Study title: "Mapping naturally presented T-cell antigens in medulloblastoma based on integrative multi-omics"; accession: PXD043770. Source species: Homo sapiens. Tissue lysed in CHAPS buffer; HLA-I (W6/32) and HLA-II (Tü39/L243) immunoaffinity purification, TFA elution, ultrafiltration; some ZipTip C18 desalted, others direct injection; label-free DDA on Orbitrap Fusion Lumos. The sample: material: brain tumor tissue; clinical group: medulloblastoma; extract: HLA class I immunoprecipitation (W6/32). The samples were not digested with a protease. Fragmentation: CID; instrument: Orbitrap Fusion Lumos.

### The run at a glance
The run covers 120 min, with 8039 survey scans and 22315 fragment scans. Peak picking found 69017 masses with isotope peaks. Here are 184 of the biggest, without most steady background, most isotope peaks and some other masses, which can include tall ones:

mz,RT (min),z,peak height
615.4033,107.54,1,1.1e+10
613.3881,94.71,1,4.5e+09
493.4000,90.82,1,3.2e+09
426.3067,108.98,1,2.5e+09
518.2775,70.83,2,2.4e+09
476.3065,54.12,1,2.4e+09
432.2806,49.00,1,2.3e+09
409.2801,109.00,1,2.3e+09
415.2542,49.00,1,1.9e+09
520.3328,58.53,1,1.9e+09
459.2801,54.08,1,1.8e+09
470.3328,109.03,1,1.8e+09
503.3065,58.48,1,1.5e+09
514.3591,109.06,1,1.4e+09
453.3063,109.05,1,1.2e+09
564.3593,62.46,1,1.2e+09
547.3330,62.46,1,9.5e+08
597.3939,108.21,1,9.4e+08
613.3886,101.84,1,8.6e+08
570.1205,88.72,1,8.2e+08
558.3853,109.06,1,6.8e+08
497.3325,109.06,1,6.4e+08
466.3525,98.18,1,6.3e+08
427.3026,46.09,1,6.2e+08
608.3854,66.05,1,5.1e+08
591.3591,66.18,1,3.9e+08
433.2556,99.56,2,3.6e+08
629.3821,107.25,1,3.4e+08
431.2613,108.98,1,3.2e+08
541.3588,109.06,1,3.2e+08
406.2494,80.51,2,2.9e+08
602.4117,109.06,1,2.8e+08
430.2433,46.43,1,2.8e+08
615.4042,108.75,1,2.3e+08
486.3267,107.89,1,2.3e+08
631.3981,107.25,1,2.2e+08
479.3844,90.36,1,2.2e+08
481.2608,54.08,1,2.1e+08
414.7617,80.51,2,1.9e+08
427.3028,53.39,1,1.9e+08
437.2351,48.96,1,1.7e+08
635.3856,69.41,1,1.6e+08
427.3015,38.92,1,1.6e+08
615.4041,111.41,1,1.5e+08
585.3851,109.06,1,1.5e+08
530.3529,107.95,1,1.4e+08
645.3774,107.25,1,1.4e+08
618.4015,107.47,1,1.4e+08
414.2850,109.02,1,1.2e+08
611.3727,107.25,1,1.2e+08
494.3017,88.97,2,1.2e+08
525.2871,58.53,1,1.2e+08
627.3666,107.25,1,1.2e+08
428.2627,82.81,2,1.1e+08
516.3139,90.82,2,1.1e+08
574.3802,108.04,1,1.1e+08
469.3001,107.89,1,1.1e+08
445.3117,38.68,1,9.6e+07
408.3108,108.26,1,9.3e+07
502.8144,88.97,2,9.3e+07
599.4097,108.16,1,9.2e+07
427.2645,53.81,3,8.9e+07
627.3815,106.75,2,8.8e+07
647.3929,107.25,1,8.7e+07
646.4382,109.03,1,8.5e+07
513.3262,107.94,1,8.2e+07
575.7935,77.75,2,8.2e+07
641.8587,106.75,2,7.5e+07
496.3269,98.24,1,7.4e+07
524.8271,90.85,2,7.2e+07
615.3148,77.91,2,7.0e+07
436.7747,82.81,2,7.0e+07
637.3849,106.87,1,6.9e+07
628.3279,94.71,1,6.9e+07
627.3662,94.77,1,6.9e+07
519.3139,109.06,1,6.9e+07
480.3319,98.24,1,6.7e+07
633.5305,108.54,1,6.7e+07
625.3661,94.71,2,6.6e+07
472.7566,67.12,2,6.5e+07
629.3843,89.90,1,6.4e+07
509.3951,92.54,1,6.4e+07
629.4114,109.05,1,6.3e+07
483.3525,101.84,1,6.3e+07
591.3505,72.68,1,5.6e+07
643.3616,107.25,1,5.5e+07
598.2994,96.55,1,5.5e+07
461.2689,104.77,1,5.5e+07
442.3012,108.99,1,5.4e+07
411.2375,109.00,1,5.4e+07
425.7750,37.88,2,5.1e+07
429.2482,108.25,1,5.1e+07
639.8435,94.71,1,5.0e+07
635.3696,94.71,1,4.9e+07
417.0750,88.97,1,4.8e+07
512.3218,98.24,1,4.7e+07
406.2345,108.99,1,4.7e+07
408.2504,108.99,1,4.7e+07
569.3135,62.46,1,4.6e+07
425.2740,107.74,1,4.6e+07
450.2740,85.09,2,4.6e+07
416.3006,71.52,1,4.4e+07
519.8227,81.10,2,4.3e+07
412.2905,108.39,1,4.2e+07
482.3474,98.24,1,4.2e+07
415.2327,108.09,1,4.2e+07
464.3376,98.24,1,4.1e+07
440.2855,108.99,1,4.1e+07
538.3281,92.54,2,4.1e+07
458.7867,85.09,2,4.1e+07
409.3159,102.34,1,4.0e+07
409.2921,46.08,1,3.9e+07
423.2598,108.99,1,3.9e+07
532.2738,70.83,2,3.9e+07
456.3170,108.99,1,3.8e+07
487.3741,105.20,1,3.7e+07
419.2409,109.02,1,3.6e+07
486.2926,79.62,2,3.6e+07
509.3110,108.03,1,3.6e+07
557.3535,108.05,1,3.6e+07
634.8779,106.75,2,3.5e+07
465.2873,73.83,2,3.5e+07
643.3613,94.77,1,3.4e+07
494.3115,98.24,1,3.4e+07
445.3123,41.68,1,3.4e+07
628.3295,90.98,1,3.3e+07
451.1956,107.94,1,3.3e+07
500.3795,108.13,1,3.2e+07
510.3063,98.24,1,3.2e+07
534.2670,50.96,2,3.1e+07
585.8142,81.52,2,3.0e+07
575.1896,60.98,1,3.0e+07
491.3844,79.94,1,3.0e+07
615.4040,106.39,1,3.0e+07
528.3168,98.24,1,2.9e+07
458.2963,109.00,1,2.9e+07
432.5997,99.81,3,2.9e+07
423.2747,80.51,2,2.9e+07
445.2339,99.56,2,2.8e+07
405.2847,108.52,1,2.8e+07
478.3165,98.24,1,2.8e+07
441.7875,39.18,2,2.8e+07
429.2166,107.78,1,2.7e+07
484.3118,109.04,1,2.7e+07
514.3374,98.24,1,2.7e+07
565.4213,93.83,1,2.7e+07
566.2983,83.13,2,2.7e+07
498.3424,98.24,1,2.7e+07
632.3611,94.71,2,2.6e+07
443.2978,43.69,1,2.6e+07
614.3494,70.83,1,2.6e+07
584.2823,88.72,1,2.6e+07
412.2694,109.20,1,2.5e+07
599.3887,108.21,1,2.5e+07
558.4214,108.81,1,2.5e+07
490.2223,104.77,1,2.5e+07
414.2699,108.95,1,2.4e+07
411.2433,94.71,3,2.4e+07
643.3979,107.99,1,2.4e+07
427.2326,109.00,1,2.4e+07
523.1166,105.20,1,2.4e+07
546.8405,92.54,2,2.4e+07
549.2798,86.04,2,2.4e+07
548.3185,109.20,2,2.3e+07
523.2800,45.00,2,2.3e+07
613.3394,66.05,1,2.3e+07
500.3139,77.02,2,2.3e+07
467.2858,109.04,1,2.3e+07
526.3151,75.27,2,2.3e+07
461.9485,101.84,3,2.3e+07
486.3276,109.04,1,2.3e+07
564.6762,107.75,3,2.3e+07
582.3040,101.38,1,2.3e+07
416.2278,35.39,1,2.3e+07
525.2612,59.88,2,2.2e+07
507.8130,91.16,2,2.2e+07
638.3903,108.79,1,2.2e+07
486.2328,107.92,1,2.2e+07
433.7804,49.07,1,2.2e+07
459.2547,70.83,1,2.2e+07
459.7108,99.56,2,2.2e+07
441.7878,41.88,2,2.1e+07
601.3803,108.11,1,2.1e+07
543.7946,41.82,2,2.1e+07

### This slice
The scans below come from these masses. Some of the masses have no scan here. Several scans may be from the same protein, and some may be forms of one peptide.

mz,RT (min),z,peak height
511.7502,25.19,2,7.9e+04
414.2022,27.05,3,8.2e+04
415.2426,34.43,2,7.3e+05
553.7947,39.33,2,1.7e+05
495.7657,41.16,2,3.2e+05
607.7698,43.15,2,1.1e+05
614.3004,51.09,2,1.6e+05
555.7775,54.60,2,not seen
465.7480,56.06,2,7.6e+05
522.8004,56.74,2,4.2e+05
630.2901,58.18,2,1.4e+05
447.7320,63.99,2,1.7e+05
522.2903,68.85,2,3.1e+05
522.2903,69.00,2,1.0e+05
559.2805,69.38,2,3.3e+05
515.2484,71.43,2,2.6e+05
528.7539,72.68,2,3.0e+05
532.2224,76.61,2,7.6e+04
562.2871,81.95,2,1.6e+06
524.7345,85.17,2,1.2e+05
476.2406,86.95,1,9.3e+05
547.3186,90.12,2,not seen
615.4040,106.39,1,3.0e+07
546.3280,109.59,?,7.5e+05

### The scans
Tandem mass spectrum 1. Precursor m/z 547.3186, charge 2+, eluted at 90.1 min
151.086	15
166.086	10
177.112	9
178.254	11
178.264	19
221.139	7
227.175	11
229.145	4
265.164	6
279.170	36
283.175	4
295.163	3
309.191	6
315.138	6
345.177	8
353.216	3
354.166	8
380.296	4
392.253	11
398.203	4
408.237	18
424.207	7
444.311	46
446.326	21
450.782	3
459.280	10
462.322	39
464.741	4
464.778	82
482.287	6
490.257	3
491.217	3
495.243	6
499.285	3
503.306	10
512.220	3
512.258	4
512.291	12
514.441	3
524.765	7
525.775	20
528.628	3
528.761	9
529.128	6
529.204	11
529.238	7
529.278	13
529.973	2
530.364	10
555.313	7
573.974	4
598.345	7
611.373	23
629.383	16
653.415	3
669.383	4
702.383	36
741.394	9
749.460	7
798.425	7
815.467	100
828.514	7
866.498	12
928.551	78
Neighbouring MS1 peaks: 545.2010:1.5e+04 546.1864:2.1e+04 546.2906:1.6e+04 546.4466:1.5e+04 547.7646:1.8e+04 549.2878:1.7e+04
Candidate: KESPLFLLF (prob. 0.99)
Protein: Myotubularin-related protein 10 (MTMR10, Q9NXD2)
Peak labels: 166.086 -> y1 +F, 279.170 -> y2 +L, 392.253 -> y3 +L, 749.460 -> y6 +PLF, 345.177 -> b3 +KES, 555.313 -> b5 +PL, 702.383 -> b6 +F, 815.467 -> b7 +L, 408.237 -> b7(2+), 928.551 -> b8 +L, 464.778 -> b8(2+), 227.175 -> int(LL)

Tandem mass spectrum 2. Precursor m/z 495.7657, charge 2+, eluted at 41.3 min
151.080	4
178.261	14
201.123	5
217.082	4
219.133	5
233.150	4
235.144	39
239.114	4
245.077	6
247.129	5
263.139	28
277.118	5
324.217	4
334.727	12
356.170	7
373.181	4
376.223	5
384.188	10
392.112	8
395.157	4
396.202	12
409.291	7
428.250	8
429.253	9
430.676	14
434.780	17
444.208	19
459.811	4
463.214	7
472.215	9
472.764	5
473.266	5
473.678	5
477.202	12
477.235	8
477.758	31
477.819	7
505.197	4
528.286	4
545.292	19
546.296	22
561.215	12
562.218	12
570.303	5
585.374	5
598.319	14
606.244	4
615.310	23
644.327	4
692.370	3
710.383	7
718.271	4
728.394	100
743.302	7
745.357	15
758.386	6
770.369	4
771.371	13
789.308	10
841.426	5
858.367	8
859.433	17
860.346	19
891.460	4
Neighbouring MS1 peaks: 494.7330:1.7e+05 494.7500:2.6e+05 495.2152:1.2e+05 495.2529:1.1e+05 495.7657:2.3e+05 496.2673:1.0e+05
Candidate: VYIGHTSTI (prob. 0.99)
Protein: Fibrocystin-L (PKHD1L1, Q86WI1)
Peak labels: 233.150 -> y2 +TI, 615.310 -> y6, 728.394 -> y7 +I, 891.460 -> y8 +Y, 263.139 -> b2 +VY, 376.223 -> b3 +I, 570.303 -> b5 +GH, 758.386 -> b7 +TS, 859.433 -> b8 +T, 710.383 -> y7-H2O, 841.426 -> b8-H2O, 235.144 -> a2

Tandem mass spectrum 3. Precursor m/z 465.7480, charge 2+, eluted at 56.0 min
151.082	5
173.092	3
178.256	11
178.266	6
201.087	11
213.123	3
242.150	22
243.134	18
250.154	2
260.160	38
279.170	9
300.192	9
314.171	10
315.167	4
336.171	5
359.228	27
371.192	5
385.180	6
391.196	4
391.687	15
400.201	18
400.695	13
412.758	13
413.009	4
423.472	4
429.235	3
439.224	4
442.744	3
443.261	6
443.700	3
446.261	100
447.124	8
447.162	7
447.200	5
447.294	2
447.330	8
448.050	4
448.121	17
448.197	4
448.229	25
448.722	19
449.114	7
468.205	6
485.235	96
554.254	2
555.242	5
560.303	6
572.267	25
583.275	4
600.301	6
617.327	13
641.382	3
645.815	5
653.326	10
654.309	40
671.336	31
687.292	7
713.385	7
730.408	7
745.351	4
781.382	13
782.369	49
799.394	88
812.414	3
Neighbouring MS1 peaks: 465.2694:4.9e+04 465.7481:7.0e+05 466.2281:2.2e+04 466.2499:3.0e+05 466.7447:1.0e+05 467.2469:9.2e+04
Candidate: AELGNSVQL (prob. 0.99)
Protein: Fibrocystin-L (PKHD1L1, Q86WI1)
Peak labels: 260.160 -> y2 +QL, 359.228 -> y3 +V, 446.261 -> y4 +S, 560.303 -> y5 +N, 617.327 -> y6 +G, 730.408 -> y7 +L, 201.087 -> b2 +AE, 314.171 -> b3 +L, 371.192 -> b4 +G, 485.235 -> b5 +N, 572.267 -> b6 +S, 671.336 -> b7 +V, 799.394 -> b8 +Q, 242.150 -> y2-H2O, 243.134 -> y2-NH3, 429.235 -> y4-NH3, 600.301 -> y6-NH3, 713.385 -> y7-NH3, 468.205 -> b5-NH3, 554.254 -> b6-H2O, 555.242 -> b6-NH3, 653.326 -> b7-H2O, 654.309 -> b7-NH3, 781.382 -> b8-H2O, 782.369 -> b8-NH3, 173.092 -> a2, 315.167 -> int(SVQ)

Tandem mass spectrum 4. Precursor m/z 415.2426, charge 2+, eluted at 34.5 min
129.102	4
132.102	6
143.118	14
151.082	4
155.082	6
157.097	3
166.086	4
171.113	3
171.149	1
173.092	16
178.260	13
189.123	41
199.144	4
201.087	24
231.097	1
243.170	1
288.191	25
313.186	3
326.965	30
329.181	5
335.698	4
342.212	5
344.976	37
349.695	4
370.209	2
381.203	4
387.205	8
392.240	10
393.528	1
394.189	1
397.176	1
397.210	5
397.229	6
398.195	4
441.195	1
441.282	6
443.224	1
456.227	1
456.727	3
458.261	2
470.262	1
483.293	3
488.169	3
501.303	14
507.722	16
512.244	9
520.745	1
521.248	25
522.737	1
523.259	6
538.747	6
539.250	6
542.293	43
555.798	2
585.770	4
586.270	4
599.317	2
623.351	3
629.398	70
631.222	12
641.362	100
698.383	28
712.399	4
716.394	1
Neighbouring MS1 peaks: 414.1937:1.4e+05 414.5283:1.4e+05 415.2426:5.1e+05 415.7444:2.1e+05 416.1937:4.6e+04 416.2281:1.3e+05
Candidate: AEKGGVVGI (prob. 0.99)
Protein: P2X purinoceptor 1 (P2RX1, P51575)
Peak labels: 132.102 -> y1 +I, 189.123 -> y2 +G, 288.191 -> y3 +V, 501.303 -> y6 +GGV, 629.398 -> y7 +K, 201.087 -> b2 +AE, 329.181 -> b3 +K, 443.224 -> b5 +GG, 542.293 -> b6 +V, 641.362 -> b7 +V, 698.383 -> b8 +G, 349.695 -> b8(2+), 171.113 -> y2-H2O, 623.351 -> b7-H2O, 173.092 -> a2, 129.102 -> int(GV-CO), 157.097 -> int(GV), 171.149 -> int(VV-CO), 199.144 -> int(VV), 313.186 -> int(GGVV), 342.212 -> int(KGGV)

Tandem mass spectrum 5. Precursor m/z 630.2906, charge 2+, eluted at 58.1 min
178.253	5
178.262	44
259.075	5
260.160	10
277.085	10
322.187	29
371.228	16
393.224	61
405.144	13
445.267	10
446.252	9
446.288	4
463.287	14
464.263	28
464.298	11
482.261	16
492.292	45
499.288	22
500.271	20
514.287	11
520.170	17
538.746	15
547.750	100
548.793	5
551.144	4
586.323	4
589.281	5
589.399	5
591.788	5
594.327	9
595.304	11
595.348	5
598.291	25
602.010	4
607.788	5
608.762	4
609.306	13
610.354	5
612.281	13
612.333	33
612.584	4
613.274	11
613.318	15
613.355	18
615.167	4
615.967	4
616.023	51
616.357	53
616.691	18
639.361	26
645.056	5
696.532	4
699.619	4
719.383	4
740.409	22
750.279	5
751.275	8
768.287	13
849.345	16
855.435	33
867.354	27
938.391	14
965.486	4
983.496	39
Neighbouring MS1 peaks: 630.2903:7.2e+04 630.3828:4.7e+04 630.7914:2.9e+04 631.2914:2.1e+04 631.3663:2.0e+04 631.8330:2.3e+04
Candidate: M(+15.99)EQDTFVARF (prob. 0.99)
Protein: Fibrocystin-L (PKHD1L1, Q86WI1)
Peak labels: 322.187 -> y2 +RF, 393.224 -> y3 +A, 492.292 -> y4 +V, 639.361 -> y5 +F, 740.409 -> y6 +T, 855.435 -> y7 +D, 983.496 -> y8 +Q, 277.085 -> b2 +M(+15.99)E, 405.144 -> b3 +Q, 520.170 -> b4 +D, 768.287 -> b6 +TF, 867.354 -> b7 +V, 938.391 -> b8 +A, 547.750 -> b9(2+) +R, 965.486 -> y8-H2O, 259.075 -> b2-H2O, 750.279 -> b6-H2O, 849.345 -> b7-H2O, 538.746 -> b9-H2O(2+), 598.291 -> precursor-CH4SO(2+)

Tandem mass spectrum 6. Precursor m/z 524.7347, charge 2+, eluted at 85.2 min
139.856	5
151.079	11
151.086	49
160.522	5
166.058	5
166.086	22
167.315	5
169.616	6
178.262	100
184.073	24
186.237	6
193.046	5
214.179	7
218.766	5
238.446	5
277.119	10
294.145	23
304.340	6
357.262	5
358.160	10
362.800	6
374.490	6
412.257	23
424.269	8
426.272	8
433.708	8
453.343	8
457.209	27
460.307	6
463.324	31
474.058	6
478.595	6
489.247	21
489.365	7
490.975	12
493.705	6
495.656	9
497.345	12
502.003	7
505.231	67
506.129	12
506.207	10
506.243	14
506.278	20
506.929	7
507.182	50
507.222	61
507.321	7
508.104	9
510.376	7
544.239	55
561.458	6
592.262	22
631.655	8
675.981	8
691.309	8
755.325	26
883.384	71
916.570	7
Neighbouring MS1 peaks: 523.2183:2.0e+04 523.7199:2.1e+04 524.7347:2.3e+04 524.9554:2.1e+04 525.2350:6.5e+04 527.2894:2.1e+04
Candidate: DELFSYQF (prob. 0.99)
Protein: Polyunsaturated fatty acid lipoxygenase ALOX12 (ALOX12, P18054)
Peak labels: 166.086 -> y1 +F, 294.145 -> y2 +Q, 457.209 -> y3 +Y, 544.239 -> y4 +S, 691.309 -> y5 +F, 358.160 -> b3 +DEL, 505.231 -> b4 +F, 592.262 -> b5 +S, 755.325 -> b6 +Y, 883.384 -> b7 +Q, 277.119 -> y2-NH3

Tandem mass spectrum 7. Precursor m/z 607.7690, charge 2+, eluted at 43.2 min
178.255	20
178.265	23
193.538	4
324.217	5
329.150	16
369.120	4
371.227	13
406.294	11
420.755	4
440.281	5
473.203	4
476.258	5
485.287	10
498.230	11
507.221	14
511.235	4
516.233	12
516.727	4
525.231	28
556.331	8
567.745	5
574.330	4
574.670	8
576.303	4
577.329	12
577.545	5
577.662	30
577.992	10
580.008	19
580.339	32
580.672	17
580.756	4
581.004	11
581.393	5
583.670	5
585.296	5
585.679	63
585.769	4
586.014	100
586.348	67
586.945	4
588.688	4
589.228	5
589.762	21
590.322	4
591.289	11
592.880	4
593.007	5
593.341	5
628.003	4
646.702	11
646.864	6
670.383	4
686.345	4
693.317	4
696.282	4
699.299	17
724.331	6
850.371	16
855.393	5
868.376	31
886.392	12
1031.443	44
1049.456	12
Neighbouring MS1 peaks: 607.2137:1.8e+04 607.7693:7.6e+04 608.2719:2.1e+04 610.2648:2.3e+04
Candidate: EETRPEGSYF (prob. 0.99)
Protein: PALM2-AKAP2 fusion protein (PALM2AKAP2, Q9Y2D5)
Peak labels: 329.150 -> y2 +YF, 473.203 -> y4 +GS, 699.299 -> y6 +PE, 855.393 -> y7 +R, 886.392 -> b8, 1049.456 -> b9 +Y, 525.231 -> b9(2+), 498.230 -> b4-H2O, 724.331 -> b6-H2O, 868.376 -> b8-H2O, 1031.443 -> b9-H2O

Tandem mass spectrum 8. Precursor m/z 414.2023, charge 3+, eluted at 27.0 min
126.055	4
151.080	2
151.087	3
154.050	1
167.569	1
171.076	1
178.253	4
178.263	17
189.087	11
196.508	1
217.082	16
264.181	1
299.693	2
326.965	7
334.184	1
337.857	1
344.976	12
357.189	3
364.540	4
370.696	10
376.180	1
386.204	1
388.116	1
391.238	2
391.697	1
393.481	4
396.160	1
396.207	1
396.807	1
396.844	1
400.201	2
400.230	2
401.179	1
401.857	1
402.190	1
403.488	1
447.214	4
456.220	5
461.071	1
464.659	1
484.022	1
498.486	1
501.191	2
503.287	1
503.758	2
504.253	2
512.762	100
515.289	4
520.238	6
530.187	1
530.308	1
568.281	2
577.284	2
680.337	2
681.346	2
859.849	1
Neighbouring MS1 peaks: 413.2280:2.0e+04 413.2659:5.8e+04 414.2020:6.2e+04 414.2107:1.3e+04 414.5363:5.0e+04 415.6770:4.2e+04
Candidate: SEIEDHNRQL (prob. 0.99)
Protein: Microtubule cross-linking factor 1 (MTCL1, Q9Y4B5)
Peak labels: 530.308 -> y4, 334.184 -> y5(2+) +H, 391.697 -> y6(2+) +D, 456.220 -> y7(2+) +E, 512.762 -> y8(2+) +I, 577.284 -> y9(2+) +E, 217.082 -> b2 +SE, 447.214 -> y7-H2O(2+), 503.758 -> y8-H2O(2+), 504.253 -> y8-NH3(2+), 568.281 -> y9-H2O(2+), 189.087 -> a2

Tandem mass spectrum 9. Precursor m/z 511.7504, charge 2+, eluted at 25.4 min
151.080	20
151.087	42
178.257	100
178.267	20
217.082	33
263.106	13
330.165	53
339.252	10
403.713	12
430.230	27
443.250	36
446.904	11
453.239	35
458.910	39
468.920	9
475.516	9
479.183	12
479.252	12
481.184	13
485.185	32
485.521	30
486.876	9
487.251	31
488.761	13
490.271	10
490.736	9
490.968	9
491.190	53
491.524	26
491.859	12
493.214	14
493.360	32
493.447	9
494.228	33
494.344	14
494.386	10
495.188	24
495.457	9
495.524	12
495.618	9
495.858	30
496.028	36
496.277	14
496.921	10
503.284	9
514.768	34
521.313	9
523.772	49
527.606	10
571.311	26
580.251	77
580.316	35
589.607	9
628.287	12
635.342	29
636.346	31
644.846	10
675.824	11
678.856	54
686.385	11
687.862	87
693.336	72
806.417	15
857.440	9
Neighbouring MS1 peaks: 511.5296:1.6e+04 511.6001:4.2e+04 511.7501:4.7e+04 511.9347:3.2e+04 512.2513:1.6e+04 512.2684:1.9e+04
Candidate: SEIISRNGM(+15.99) (prob. 0.99)
Protein: Muscleblind-like protein 2 (MBNL2, Q5VZF2)
Peak labels: 493.214 -> y4, 580.251 -> y5 +S, 693.336 -> y6 +I, 806.417 -> y7 +I, 403.713 -> y7(2+), 217.082 -> b2 +SE, 330.165 -> b3 +I, 443.250 -> b4 +I, 686.385 -> b6 +SR, 857.440 -> b8 +NG

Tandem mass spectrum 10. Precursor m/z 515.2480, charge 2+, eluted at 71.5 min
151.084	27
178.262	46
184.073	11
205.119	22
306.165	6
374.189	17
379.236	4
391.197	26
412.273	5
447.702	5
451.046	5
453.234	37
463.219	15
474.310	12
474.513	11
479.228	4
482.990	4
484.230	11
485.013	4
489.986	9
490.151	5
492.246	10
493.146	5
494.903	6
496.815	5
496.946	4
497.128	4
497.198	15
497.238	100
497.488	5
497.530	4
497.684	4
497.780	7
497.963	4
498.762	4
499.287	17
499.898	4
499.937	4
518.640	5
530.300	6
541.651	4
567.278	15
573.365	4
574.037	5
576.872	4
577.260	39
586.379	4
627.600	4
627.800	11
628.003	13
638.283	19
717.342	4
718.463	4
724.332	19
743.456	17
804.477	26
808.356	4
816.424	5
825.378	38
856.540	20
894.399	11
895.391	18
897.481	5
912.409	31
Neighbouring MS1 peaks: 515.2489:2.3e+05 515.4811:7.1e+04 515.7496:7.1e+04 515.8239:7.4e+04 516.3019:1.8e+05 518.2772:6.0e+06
Candidate: YGIENFTSV (prob. 0.99)
Protein: EF-hand domain-containing family member C2 (EFHC2, Q5JST6)
Peak labels: 205.119 -> y2 +SV, 306.165 -> y3 +T, 453.234 -> y4 +F, 567.278 -> y5 +N, 463.219 -> b4, 577.260 -> b5 +N, 724.332 -> b6 +F, 825.378 -> b7 +T, 912.409 -> b8 +S, 808.356 -> b7-NH3, 894.399 -> b8-H2O, 895.391 -> b8-NH3

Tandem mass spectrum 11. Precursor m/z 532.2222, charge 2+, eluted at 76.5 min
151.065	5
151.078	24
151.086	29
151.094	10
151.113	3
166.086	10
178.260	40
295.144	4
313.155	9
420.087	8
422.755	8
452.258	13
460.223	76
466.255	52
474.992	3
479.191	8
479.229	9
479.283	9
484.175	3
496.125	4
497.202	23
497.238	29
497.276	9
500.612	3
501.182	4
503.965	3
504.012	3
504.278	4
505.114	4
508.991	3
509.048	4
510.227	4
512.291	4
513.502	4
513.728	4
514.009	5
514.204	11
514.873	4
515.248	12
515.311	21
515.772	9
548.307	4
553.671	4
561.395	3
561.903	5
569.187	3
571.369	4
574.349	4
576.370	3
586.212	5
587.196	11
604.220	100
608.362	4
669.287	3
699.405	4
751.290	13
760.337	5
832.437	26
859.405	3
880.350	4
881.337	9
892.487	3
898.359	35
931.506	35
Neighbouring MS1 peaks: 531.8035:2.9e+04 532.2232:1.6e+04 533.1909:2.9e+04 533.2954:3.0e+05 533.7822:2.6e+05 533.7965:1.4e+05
Candidate: SESNGEFFF (prob. 0.99)
Protein: Integrator complex subunit 2 (INTS2, Q9H0H0)
Peak labels: 166.086 -> y1 +F, 313.155 -> y2 +F, 460.223 -> y3 +F, 760.337 -> y6 +NGE, 604.220 -> b6, 751.290 -> b7 +F, 898.359 -> b8 +F, 295.144 -> y2-H2O, 586.212 -> b6-H2O, 587.196 -> b6-NH3, 880.350 -> b8-H2O, 881.337 -> b8-NH3

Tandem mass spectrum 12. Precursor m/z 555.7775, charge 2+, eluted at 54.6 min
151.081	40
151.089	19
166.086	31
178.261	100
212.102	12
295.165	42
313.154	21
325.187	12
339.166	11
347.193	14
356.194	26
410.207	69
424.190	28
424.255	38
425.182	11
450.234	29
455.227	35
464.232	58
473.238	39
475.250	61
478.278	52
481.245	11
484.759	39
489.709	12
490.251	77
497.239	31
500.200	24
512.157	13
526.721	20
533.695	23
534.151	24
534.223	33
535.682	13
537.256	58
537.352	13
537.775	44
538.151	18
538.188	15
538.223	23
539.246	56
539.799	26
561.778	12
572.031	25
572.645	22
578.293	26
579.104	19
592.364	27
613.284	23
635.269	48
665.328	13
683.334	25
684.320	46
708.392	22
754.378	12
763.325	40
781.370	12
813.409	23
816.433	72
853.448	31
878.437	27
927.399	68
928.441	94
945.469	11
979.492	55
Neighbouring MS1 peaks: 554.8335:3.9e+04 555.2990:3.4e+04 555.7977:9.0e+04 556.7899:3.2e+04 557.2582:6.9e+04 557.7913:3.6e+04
Candidate: QEVKESPFF (prob. 0.99)
Protein: Beta-adrenergic receptor kinase 1 (GRK2, P25098)
Peak labels: 166.086 -> y1 +F, 313.154 -> y2 +F, 410.207 -> y3 +P, 497.239 -> y4 +S, 754.378 -> y6 +KE, 853.448 -> y7 +V, 945.469 -> b8, 473.238 -> b8(2+), 339.166 -> b3-H2O, 683.334 -> b6-H2O, 684.320 -> b6-NH3, 781.370 -> b7-NH3, 928.441 -> b8-NH3, 464.232 -> b8-H2O(2+)

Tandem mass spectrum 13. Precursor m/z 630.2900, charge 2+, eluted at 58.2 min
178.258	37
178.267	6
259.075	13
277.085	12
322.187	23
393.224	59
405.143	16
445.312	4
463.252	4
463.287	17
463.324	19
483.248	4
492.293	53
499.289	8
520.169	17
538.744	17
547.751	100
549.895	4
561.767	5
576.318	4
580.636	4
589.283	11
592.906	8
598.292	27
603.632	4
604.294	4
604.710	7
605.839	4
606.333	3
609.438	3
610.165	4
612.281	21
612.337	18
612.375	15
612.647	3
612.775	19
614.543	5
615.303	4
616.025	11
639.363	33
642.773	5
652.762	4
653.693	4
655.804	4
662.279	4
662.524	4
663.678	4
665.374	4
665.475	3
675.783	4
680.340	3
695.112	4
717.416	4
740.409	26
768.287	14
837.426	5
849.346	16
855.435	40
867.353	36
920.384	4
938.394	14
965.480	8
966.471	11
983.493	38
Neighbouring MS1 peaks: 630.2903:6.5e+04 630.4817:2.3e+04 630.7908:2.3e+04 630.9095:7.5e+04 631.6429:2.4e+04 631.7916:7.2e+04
The same precursor as scan 5 and at about the same time. The peaks in common include scan 5's b9(2+), y2, y3, y4, y5, y6, y7 and y8.
Candidate: M(+15.99)EQDTFVARF (prob. 0.99)
Protein: Fibrocystin-L (PKHD1L1, Q86WI1)
Peak labels: 322.187 -> y2 +RF, 393.224 -> y3 +A, 492.293 -> y4 +V, 639.363 -> y5 +F, 740.409 -> y6 +T, 855.435 -> y7 +D, 983.493 -> y8 +Q, 277.085 -> b2 +M(+15.99)E, 405.143 -> b3 +Q, 520.169 -> b4 +D, 768.287 -> b6 +TF, 867.353 -> b7 +V, 938.394 -> b8 +A, 547.751 -> b9(2+) +R, 837.426 -> y7-H2O, 965.480 -> y8-H2O, 966.471 -> y8-NH3, 483.248 -> y8-H2O(2+), 259.075 -> b2-H2O, 849.346 -> b7-H2O, 920.384 -> b8-H2O, 538.744 -> b9-H2O(2+), 598.292 -> precursor-CH4SO(2+)

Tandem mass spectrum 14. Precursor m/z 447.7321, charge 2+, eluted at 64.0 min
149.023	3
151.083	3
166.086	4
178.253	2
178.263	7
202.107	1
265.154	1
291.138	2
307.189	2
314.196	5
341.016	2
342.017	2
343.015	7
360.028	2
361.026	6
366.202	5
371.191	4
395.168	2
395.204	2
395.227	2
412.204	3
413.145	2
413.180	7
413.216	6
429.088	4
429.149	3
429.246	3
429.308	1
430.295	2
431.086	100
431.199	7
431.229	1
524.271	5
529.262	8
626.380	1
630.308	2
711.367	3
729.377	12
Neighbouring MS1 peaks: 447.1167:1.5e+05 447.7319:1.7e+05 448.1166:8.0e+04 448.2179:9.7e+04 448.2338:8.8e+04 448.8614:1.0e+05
Candidate: AEGISATVF (prob. 0.99)
Protein: BTB/POZ domain-containing protein KCTD20 (KCTD20, Q7Z5Y7)
Peak labels: 166.086 -> y1 +F, 265.154 -> y2 +V, 366.202 -> y3 +T, 524.271 -> y5 +SA, 371.191 -> b4, 529.262 -> b6 +SA, 630.308 -> b7 +T, 729.377 -> b8 +V, 711.367 -> b8-H2O

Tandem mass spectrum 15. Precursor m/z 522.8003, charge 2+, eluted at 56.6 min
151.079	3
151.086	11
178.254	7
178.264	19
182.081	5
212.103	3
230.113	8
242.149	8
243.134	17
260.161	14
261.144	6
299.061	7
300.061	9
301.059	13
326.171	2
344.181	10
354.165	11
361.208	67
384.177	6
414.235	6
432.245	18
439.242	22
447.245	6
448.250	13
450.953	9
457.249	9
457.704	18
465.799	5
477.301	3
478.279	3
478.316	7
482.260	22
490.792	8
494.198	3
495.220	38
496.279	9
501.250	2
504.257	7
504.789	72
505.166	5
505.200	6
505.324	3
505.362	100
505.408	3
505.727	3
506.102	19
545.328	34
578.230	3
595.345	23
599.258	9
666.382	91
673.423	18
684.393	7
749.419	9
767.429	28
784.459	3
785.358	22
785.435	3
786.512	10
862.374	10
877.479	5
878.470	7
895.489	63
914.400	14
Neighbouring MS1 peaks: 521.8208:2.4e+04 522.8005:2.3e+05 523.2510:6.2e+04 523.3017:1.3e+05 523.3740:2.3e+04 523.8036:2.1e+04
Candidate: EELKLATQL (prob. 0.99)
Protein: Large ribosomal subunit protein eL13 (RPL13, P26373)
Peak labels: 260.161 -> y2 +QL, 361.208 -> y3 +T, 432.245 -> y4 +A, 545.328 -> y5 +L, 673.423 -> y6 +K, 786.512 -> y7 +L, 684.393 -> b6, 785.435 -> b7 +T, 457.249 -> b8(2+) +Q, 242.149 -> y2-H2O, 243.134 -> y2-NH3, 414.235 -> y4-H2O, 354.165 -> b3-H2O, 482.260 -> b4-H2O, 595.345 -> b5-H2O, 666.382 -> b6-H2O, 767.429 -> b7-H2O, 895.489 -> b8-H2O, 448.250 -> b8-H2O(2+), 344.181 -> a3, 212.103 -> int(TQ-H2O), 230.113 -> int(TQ)

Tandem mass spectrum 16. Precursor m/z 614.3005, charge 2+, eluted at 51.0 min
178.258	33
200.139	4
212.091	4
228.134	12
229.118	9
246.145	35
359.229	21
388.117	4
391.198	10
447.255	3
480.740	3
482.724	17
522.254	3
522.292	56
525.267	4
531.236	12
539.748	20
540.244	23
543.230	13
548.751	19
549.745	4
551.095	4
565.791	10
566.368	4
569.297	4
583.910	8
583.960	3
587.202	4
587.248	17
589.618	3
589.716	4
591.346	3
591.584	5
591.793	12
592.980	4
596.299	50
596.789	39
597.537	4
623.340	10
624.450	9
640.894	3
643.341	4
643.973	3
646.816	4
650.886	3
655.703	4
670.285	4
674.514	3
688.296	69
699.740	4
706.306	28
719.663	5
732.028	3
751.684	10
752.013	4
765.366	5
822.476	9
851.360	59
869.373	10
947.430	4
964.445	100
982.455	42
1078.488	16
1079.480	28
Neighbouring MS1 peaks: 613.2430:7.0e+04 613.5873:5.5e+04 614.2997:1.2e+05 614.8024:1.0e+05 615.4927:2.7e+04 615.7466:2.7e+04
Candidate: EEM(+15.99)KATYINL (prob. 0.99)
Protein: CUE domain-containing protein 2 (CUEDC2, Q9H467)
Peak labels: 246.145 -> y2 +NL, 359.229 -> y3 +I, 522.292 -> y4 +Y, 623.340 -> y5 +T, 822.476 -> y7 +KA, 706.306 -> b6, 869.373 -> b7 +Y, 982.455 -> b8 +I, 548.751 -> b9(2+) +N, 228.134 -> y2-H2O, 229.118 -> y2-NH3, 388.117 -> b3-H2O, 587.248 -> b5-H2O, 688.296 -> b6-H2O, 851.360 -> b7-H2O, 964.445 -> b8-H2O, 482.724 -> b8-H2O(2+), 1078.488 -> b9-H2O, 1079.480 -> b9-NH3, 539.748 -> b9-H2O(2+), 540.244 -> b9-NH3(2+), 200.139 -> int(KA), 391.198 -> int(YIN)

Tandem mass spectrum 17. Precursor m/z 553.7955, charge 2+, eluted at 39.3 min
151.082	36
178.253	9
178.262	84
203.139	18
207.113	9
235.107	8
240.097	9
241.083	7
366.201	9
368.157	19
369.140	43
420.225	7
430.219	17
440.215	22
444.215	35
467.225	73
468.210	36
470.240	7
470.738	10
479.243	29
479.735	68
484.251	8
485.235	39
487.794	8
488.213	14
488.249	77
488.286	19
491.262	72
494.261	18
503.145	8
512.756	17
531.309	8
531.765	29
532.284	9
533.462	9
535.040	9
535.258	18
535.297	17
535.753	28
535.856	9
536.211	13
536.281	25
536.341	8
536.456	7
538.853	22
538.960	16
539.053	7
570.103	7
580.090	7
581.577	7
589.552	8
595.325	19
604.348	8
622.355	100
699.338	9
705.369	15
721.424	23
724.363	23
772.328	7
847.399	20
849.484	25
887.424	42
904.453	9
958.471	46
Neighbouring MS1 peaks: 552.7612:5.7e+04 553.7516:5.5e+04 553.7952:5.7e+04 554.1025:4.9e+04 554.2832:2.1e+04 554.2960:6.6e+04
Candidate: QEQVKQYAL (prob. 0.99)
Protein: Thyroid receptor-interacting protein 11 (TRIP11, Q15643)
Peak labels: 203.139 -> y2 +AL, 366.201 -> y3 +Y, 494.261 -> y4 +Q, 622.355 -> y5 +K, 721.424 -> y6 +V, 849.484 -> y7 +Q, 485.235 -> b4, 904.453 -> b7 +KQY, 488.249 -> b8(2+) +A, 240.097 -> b2-H2O, 241.083 -> b2-NH3, 368.157 -> b3-H2O, 369.140 -> b3-NH3, 467.225 -> b4-H2O, 468.210 -> b4-NH3, 595.325 -> b5-H2O, 724.363 -> b6-NH3, 887.424 -> b7-NH3, 444.215 -> b7-NH3(2+), 958.471 -> b8-NH3, 479.243 -> b8-H2O(2+), 479.735 -> b8-NH3(2+), 207.113 -> int(YA-CO), 235.107 -> int(YA), 420.225 -> int(KQY), 491.262 -> int(KQYA)

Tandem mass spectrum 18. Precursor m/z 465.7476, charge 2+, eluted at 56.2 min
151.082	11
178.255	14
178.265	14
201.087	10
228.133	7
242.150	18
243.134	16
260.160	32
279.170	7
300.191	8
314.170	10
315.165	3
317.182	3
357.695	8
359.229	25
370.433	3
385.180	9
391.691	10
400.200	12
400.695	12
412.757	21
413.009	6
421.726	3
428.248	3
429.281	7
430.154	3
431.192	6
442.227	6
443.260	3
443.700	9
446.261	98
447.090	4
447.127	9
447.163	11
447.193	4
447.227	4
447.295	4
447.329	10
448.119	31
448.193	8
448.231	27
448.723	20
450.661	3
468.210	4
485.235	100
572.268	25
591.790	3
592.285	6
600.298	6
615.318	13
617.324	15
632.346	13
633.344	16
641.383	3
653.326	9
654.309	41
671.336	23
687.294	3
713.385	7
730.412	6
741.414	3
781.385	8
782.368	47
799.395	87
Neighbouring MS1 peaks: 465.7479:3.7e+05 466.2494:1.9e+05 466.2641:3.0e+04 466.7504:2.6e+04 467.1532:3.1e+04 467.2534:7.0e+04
Same precursor as scan 3 and at about the same time. Recurring here: that scan's b6, b7, b8, y2, y3, y4, y6 and y7.
Candidate: AELGNSVQL (prob. 0.99)
Protein: Fibrocystin-L (PKHD1L1, Q86WI1)
Peak labels: 260.160 -> y2 +QL, 359.229 -> y3 +V, 446.261 -> y4 +S, 617.324 -> y6 +GN, 730.412 -> y7 +L, 201.087 -> b2 +AE, 314.170 -> b3 +L, 485.235 -> b5 +GN, 572.268 -> b6 +S, 671.336 -> b7 +V, 799.395 -> b8 +Q, 242.150 -> y2-H2O, 243.134 -> y2-NH3, 428.248 -> y4-H2O, 600.298 -> y6-NH3, 713.385 -> y7-NH3, 468.210 -> b5-NH3, 653.326 -> b7-H2O, 654.309 -> b7-NH3, 781.385 -> b8-H2O, 782.368 -> b8-NH3, 228.133 -> int(VQ), 315.165 -> int(SVQ)

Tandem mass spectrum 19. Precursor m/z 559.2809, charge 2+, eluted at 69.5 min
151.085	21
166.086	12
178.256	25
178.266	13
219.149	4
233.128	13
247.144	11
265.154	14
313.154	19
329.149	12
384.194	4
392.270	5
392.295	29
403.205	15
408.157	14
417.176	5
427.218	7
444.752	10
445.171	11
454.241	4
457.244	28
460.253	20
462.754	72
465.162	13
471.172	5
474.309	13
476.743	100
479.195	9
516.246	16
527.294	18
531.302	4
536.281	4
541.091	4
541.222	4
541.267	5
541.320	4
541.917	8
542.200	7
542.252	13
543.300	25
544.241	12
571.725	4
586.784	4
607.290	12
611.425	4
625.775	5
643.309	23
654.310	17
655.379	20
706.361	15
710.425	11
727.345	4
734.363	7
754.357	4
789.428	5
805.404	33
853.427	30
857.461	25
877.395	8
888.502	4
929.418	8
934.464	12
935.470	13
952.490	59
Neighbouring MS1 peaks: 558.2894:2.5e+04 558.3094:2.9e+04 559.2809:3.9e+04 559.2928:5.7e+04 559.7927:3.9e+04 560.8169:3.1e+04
Candidate: EEGFVVKYF (prob. 0.85)
Protein: Fibrocystin-L (PKHD1L1, Q86WI1)
Peak labels: 166.086 -> y1 +F, 329.149 -> y2 +Y, 457.244 -> y3 +K, 655.379 -> y5 +VV, 476.743 -> b8(2+), 445.171 -> b4-H2O, 544.241 -> b5-H2O, 643.309 -> b6-H2O, 934.464 -> b8-H2O, 474.309 -> int(FVVK), 935.470 -> b8-H2O M+1
Probable co-eluting peptide: RYAPM(+15.99)VAFF (2+, m/z 559.28): 313.154 -> y2, 384.194 -> y3, 727.345 -> y6, 734.363 -> b6, 805.404 -> b7

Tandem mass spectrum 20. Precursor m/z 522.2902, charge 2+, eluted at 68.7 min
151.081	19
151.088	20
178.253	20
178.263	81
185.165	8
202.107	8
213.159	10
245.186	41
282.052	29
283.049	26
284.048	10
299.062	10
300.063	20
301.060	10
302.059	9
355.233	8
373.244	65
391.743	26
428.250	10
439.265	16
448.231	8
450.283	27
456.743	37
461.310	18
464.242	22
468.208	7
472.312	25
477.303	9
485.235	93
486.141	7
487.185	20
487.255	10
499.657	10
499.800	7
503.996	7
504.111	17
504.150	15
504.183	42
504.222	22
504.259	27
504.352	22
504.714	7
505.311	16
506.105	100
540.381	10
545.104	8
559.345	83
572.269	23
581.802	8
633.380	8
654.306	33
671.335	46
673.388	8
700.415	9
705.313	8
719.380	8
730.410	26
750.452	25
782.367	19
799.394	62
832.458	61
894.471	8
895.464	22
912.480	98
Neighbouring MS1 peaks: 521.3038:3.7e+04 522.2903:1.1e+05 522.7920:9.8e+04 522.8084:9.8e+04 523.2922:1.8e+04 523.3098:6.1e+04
Against scan 3, this peptide measures about 113.08 Da heavier. Shared peaks include scan 3's b5, b6, b7 and b8. Moved by the same mass: that scan's y2 to 373.244 (y3 here), y3 to 472.312 (y4 here), y4 to 559.345 (y5 here), y5 to 673.388 (y6 here), y6 to 730.410 (y7 here).
Candidate: AELGNSVQLI (prob. 0.99)
Protein: Fibrocystin-L (PKHD1L1, Q86WI1)
Peak labels: 245.186 -> y2 +LI, 373.244 -> y3 +Q, 472.312 -> y4 +V, 559.345 -> y5 +S, 673.388 -> y6 +N, 730.410 -> y7 +G, 485.235 -> b5, 572.269 -> b6 +S, 671.335 -> b7 +V, 799.394 -> b8 +Q, 912.480 -> b9 +L, 355.233 -> y3-H2O, 468.208 -> b5-NH3, 654.306 -> b7-NH3, 782.367 -> b8-NH3, 894.471 -> b9-H2O, 428.250 -> int(SVQL)

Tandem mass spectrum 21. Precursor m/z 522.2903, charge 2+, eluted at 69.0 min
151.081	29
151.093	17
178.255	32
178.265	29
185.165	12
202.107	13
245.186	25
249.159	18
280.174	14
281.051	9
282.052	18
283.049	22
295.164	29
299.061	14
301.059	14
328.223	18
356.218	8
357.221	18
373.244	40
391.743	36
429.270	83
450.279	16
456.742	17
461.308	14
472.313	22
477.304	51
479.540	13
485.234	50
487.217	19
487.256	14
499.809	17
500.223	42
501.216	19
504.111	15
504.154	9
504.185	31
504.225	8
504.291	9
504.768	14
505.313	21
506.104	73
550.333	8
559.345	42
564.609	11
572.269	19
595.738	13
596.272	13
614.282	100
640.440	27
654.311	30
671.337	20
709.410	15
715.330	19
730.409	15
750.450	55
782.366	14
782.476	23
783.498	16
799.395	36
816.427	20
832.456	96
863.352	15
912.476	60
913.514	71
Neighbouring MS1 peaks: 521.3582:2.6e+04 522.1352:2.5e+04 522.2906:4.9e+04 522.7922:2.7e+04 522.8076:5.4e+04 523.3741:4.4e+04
Same precursor as scan 20 and at about the same time. Shared peaks include scan 20's b7, b8, b9, y2, y3, y4, y5 and y7.
Candidate: AELGNSVQLI (prob. 0.98)
Protein: Fibrocystin-L (PKHD1L1, Q86WI1)
Peak labels: 245.186 -> y2 +LI, 373.244 -> y3 +Q, 472.313 -> y4 +V, 559.345 -> y5 +S, 730.409 -> y7 +GN, 485.234 -> b5, 572.269 -> b6 +S, 671.337 -> b7 +V, 799.395 -> b8 +Q, 912.476 -> b9 +L, 356.218 -> y3-NH3, 654.311 -> b7-NH3, 782.366 -> b8-NH3
Probable co-eluting peptide: VLLSHLSYL (2+, m/z 522.81): 295.164 -> y2, 550.333 -> b5, 750.450 -> b7, 832.456 -> y7, 913.514 -> b8

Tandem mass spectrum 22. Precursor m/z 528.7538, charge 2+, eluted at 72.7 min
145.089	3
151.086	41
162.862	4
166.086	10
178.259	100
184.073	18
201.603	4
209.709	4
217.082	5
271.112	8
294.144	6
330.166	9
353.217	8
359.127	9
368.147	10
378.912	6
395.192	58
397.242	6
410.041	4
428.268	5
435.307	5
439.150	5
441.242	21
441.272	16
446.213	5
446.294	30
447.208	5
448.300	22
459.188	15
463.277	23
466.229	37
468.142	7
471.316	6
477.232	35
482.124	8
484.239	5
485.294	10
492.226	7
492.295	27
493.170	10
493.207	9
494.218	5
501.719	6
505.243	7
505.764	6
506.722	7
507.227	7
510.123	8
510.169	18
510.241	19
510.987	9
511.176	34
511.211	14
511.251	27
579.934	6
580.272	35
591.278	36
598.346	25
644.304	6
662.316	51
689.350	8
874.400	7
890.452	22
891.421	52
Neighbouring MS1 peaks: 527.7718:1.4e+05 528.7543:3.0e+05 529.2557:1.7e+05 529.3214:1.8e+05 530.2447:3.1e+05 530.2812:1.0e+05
Candidate: SELFNATQF (prob. 0.99)
Protein: Sec1 family domain-containing protein 1 (SCFD1, Q8WVM8)
Peak labels: 166.086 -> y1 +F, 294.144 -> y2 +Q, 395.192 -> y3 +T, 466.229 -> y4 +A, 580.272 -> y5 +N, 217.082 -> b2 +SE, 330.166 -> b3 +L, 477.232 -> b4 +F, 591.278 -> b5 +N, 662.316 -> b6 +A, 891.421 -> b8 +TQ, 644.304 -> b6-H2O, 874.400 -> b8-NH3

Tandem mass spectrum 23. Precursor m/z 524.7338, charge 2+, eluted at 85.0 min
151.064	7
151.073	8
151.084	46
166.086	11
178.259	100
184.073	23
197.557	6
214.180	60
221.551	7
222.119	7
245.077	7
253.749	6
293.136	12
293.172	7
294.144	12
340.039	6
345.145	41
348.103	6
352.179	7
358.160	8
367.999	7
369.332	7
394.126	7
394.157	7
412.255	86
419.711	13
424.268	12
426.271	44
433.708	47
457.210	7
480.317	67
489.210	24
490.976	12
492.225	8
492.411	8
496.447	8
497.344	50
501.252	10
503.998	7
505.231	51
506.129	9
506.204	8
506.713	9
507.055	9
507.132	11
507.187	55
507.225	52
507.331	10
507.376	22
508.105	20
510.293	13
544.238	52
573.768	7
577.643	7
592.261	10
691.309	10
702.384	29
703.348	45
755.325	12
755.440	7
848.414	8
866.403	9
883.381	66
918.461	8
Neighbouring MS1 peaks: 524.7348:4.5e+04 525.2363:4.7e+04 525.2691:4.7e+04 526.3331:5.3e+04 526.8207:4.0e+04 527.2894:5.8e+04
The same precursor as scan 6 and at about the same time. Recurring here: scan 6's b5, b6, b7, y1, y2, y3, y4 and y5.
Candidate: DELFSYQF (prob. 0.99)
Protein: Polyunsaturated fatty acid lipoxygenase ALOX12 (ALOX12, P18054)
Peak labels: 166.086 -> y1 +F, 294.144 -> y2 +Q, 457.210 -> y3 +Y, 544.238 -> y4 +S, 691.309 -> y5 +F, 245.077 -> b2 +DE, 358.160 -> b3 +L, 505.231 -> b4 +F, 592.261 -> b5 +S, 755.325 -> b6 +Y, 883.381 -> b7 +Q

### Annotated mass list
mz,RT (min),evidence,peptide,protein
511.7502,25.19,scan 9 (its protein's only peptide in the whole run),SEIISRNGM(+15.99),MBNL2 (rests on one peptide)
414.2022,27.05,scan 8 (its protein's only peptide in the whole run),SEIEDHNRQL,MTCL1 (rests on one peptide)
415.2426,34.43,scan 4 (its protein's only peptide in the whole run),AEKGGVVGI,P2RX1 (rests on one peptide)
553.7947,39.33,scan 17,QEQVKQYAL,TRIP11
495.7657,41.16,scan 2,VYIGHTSTI,PKHD1L1
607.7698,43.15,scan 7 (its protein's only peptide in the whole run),EETRPEGSYF,PALM2AKAP2 (rests on one peptide)
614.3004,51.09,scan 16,EEM(+15.99)KATYINL,CUEDC2
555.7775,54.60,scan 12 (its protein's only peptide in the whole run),QEVKESPFF,GRK2 (rests on one peptide)
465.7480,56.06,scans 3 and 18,AELGNSVQL,PKHD1L1
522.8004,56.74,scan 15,EELKLATQL,RPL13
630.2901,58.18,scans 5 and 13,M(+15.99)EQDTFVARF,PKHD1L1
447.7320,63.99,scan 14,AEGISATVF,KCTD20
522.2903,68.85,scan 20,AELGNSVQLI,PKHD1L1
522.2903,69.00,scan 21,AELGNSVQLI,PKHD1L1
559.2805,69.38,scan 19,EEGFVVKYF,PKHD1L1
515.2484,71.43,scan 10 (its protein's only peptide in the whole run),YGIENFTSV,EFHC2 (rests on one peptide)
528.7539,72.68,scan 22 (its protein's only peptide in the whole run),SELFNATQF,SCFD1 (rests on one peptide)
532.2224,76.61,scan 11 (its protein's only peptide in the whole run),SESNGEFFF,INTS2 (rests on one peptide)
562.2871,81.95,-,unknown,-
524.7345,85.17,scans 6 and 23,DELFSYQF,ALOX12
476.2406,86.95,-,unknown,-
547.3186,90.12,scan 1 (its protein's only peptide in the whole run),KESPLFLLF,MTMR10 (rests on one peptide)
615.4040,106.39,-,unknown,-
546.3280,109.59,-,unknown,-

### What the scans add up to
- Scans 2, 3, 5, 13, 18, 19, 20 and 21: 5 peptides of Fibrocystin-L (PKHD1L1, Q86WI1). These scans cover residues 69-78, 383-392, 678-686 and 829-837 of its 4243 residues.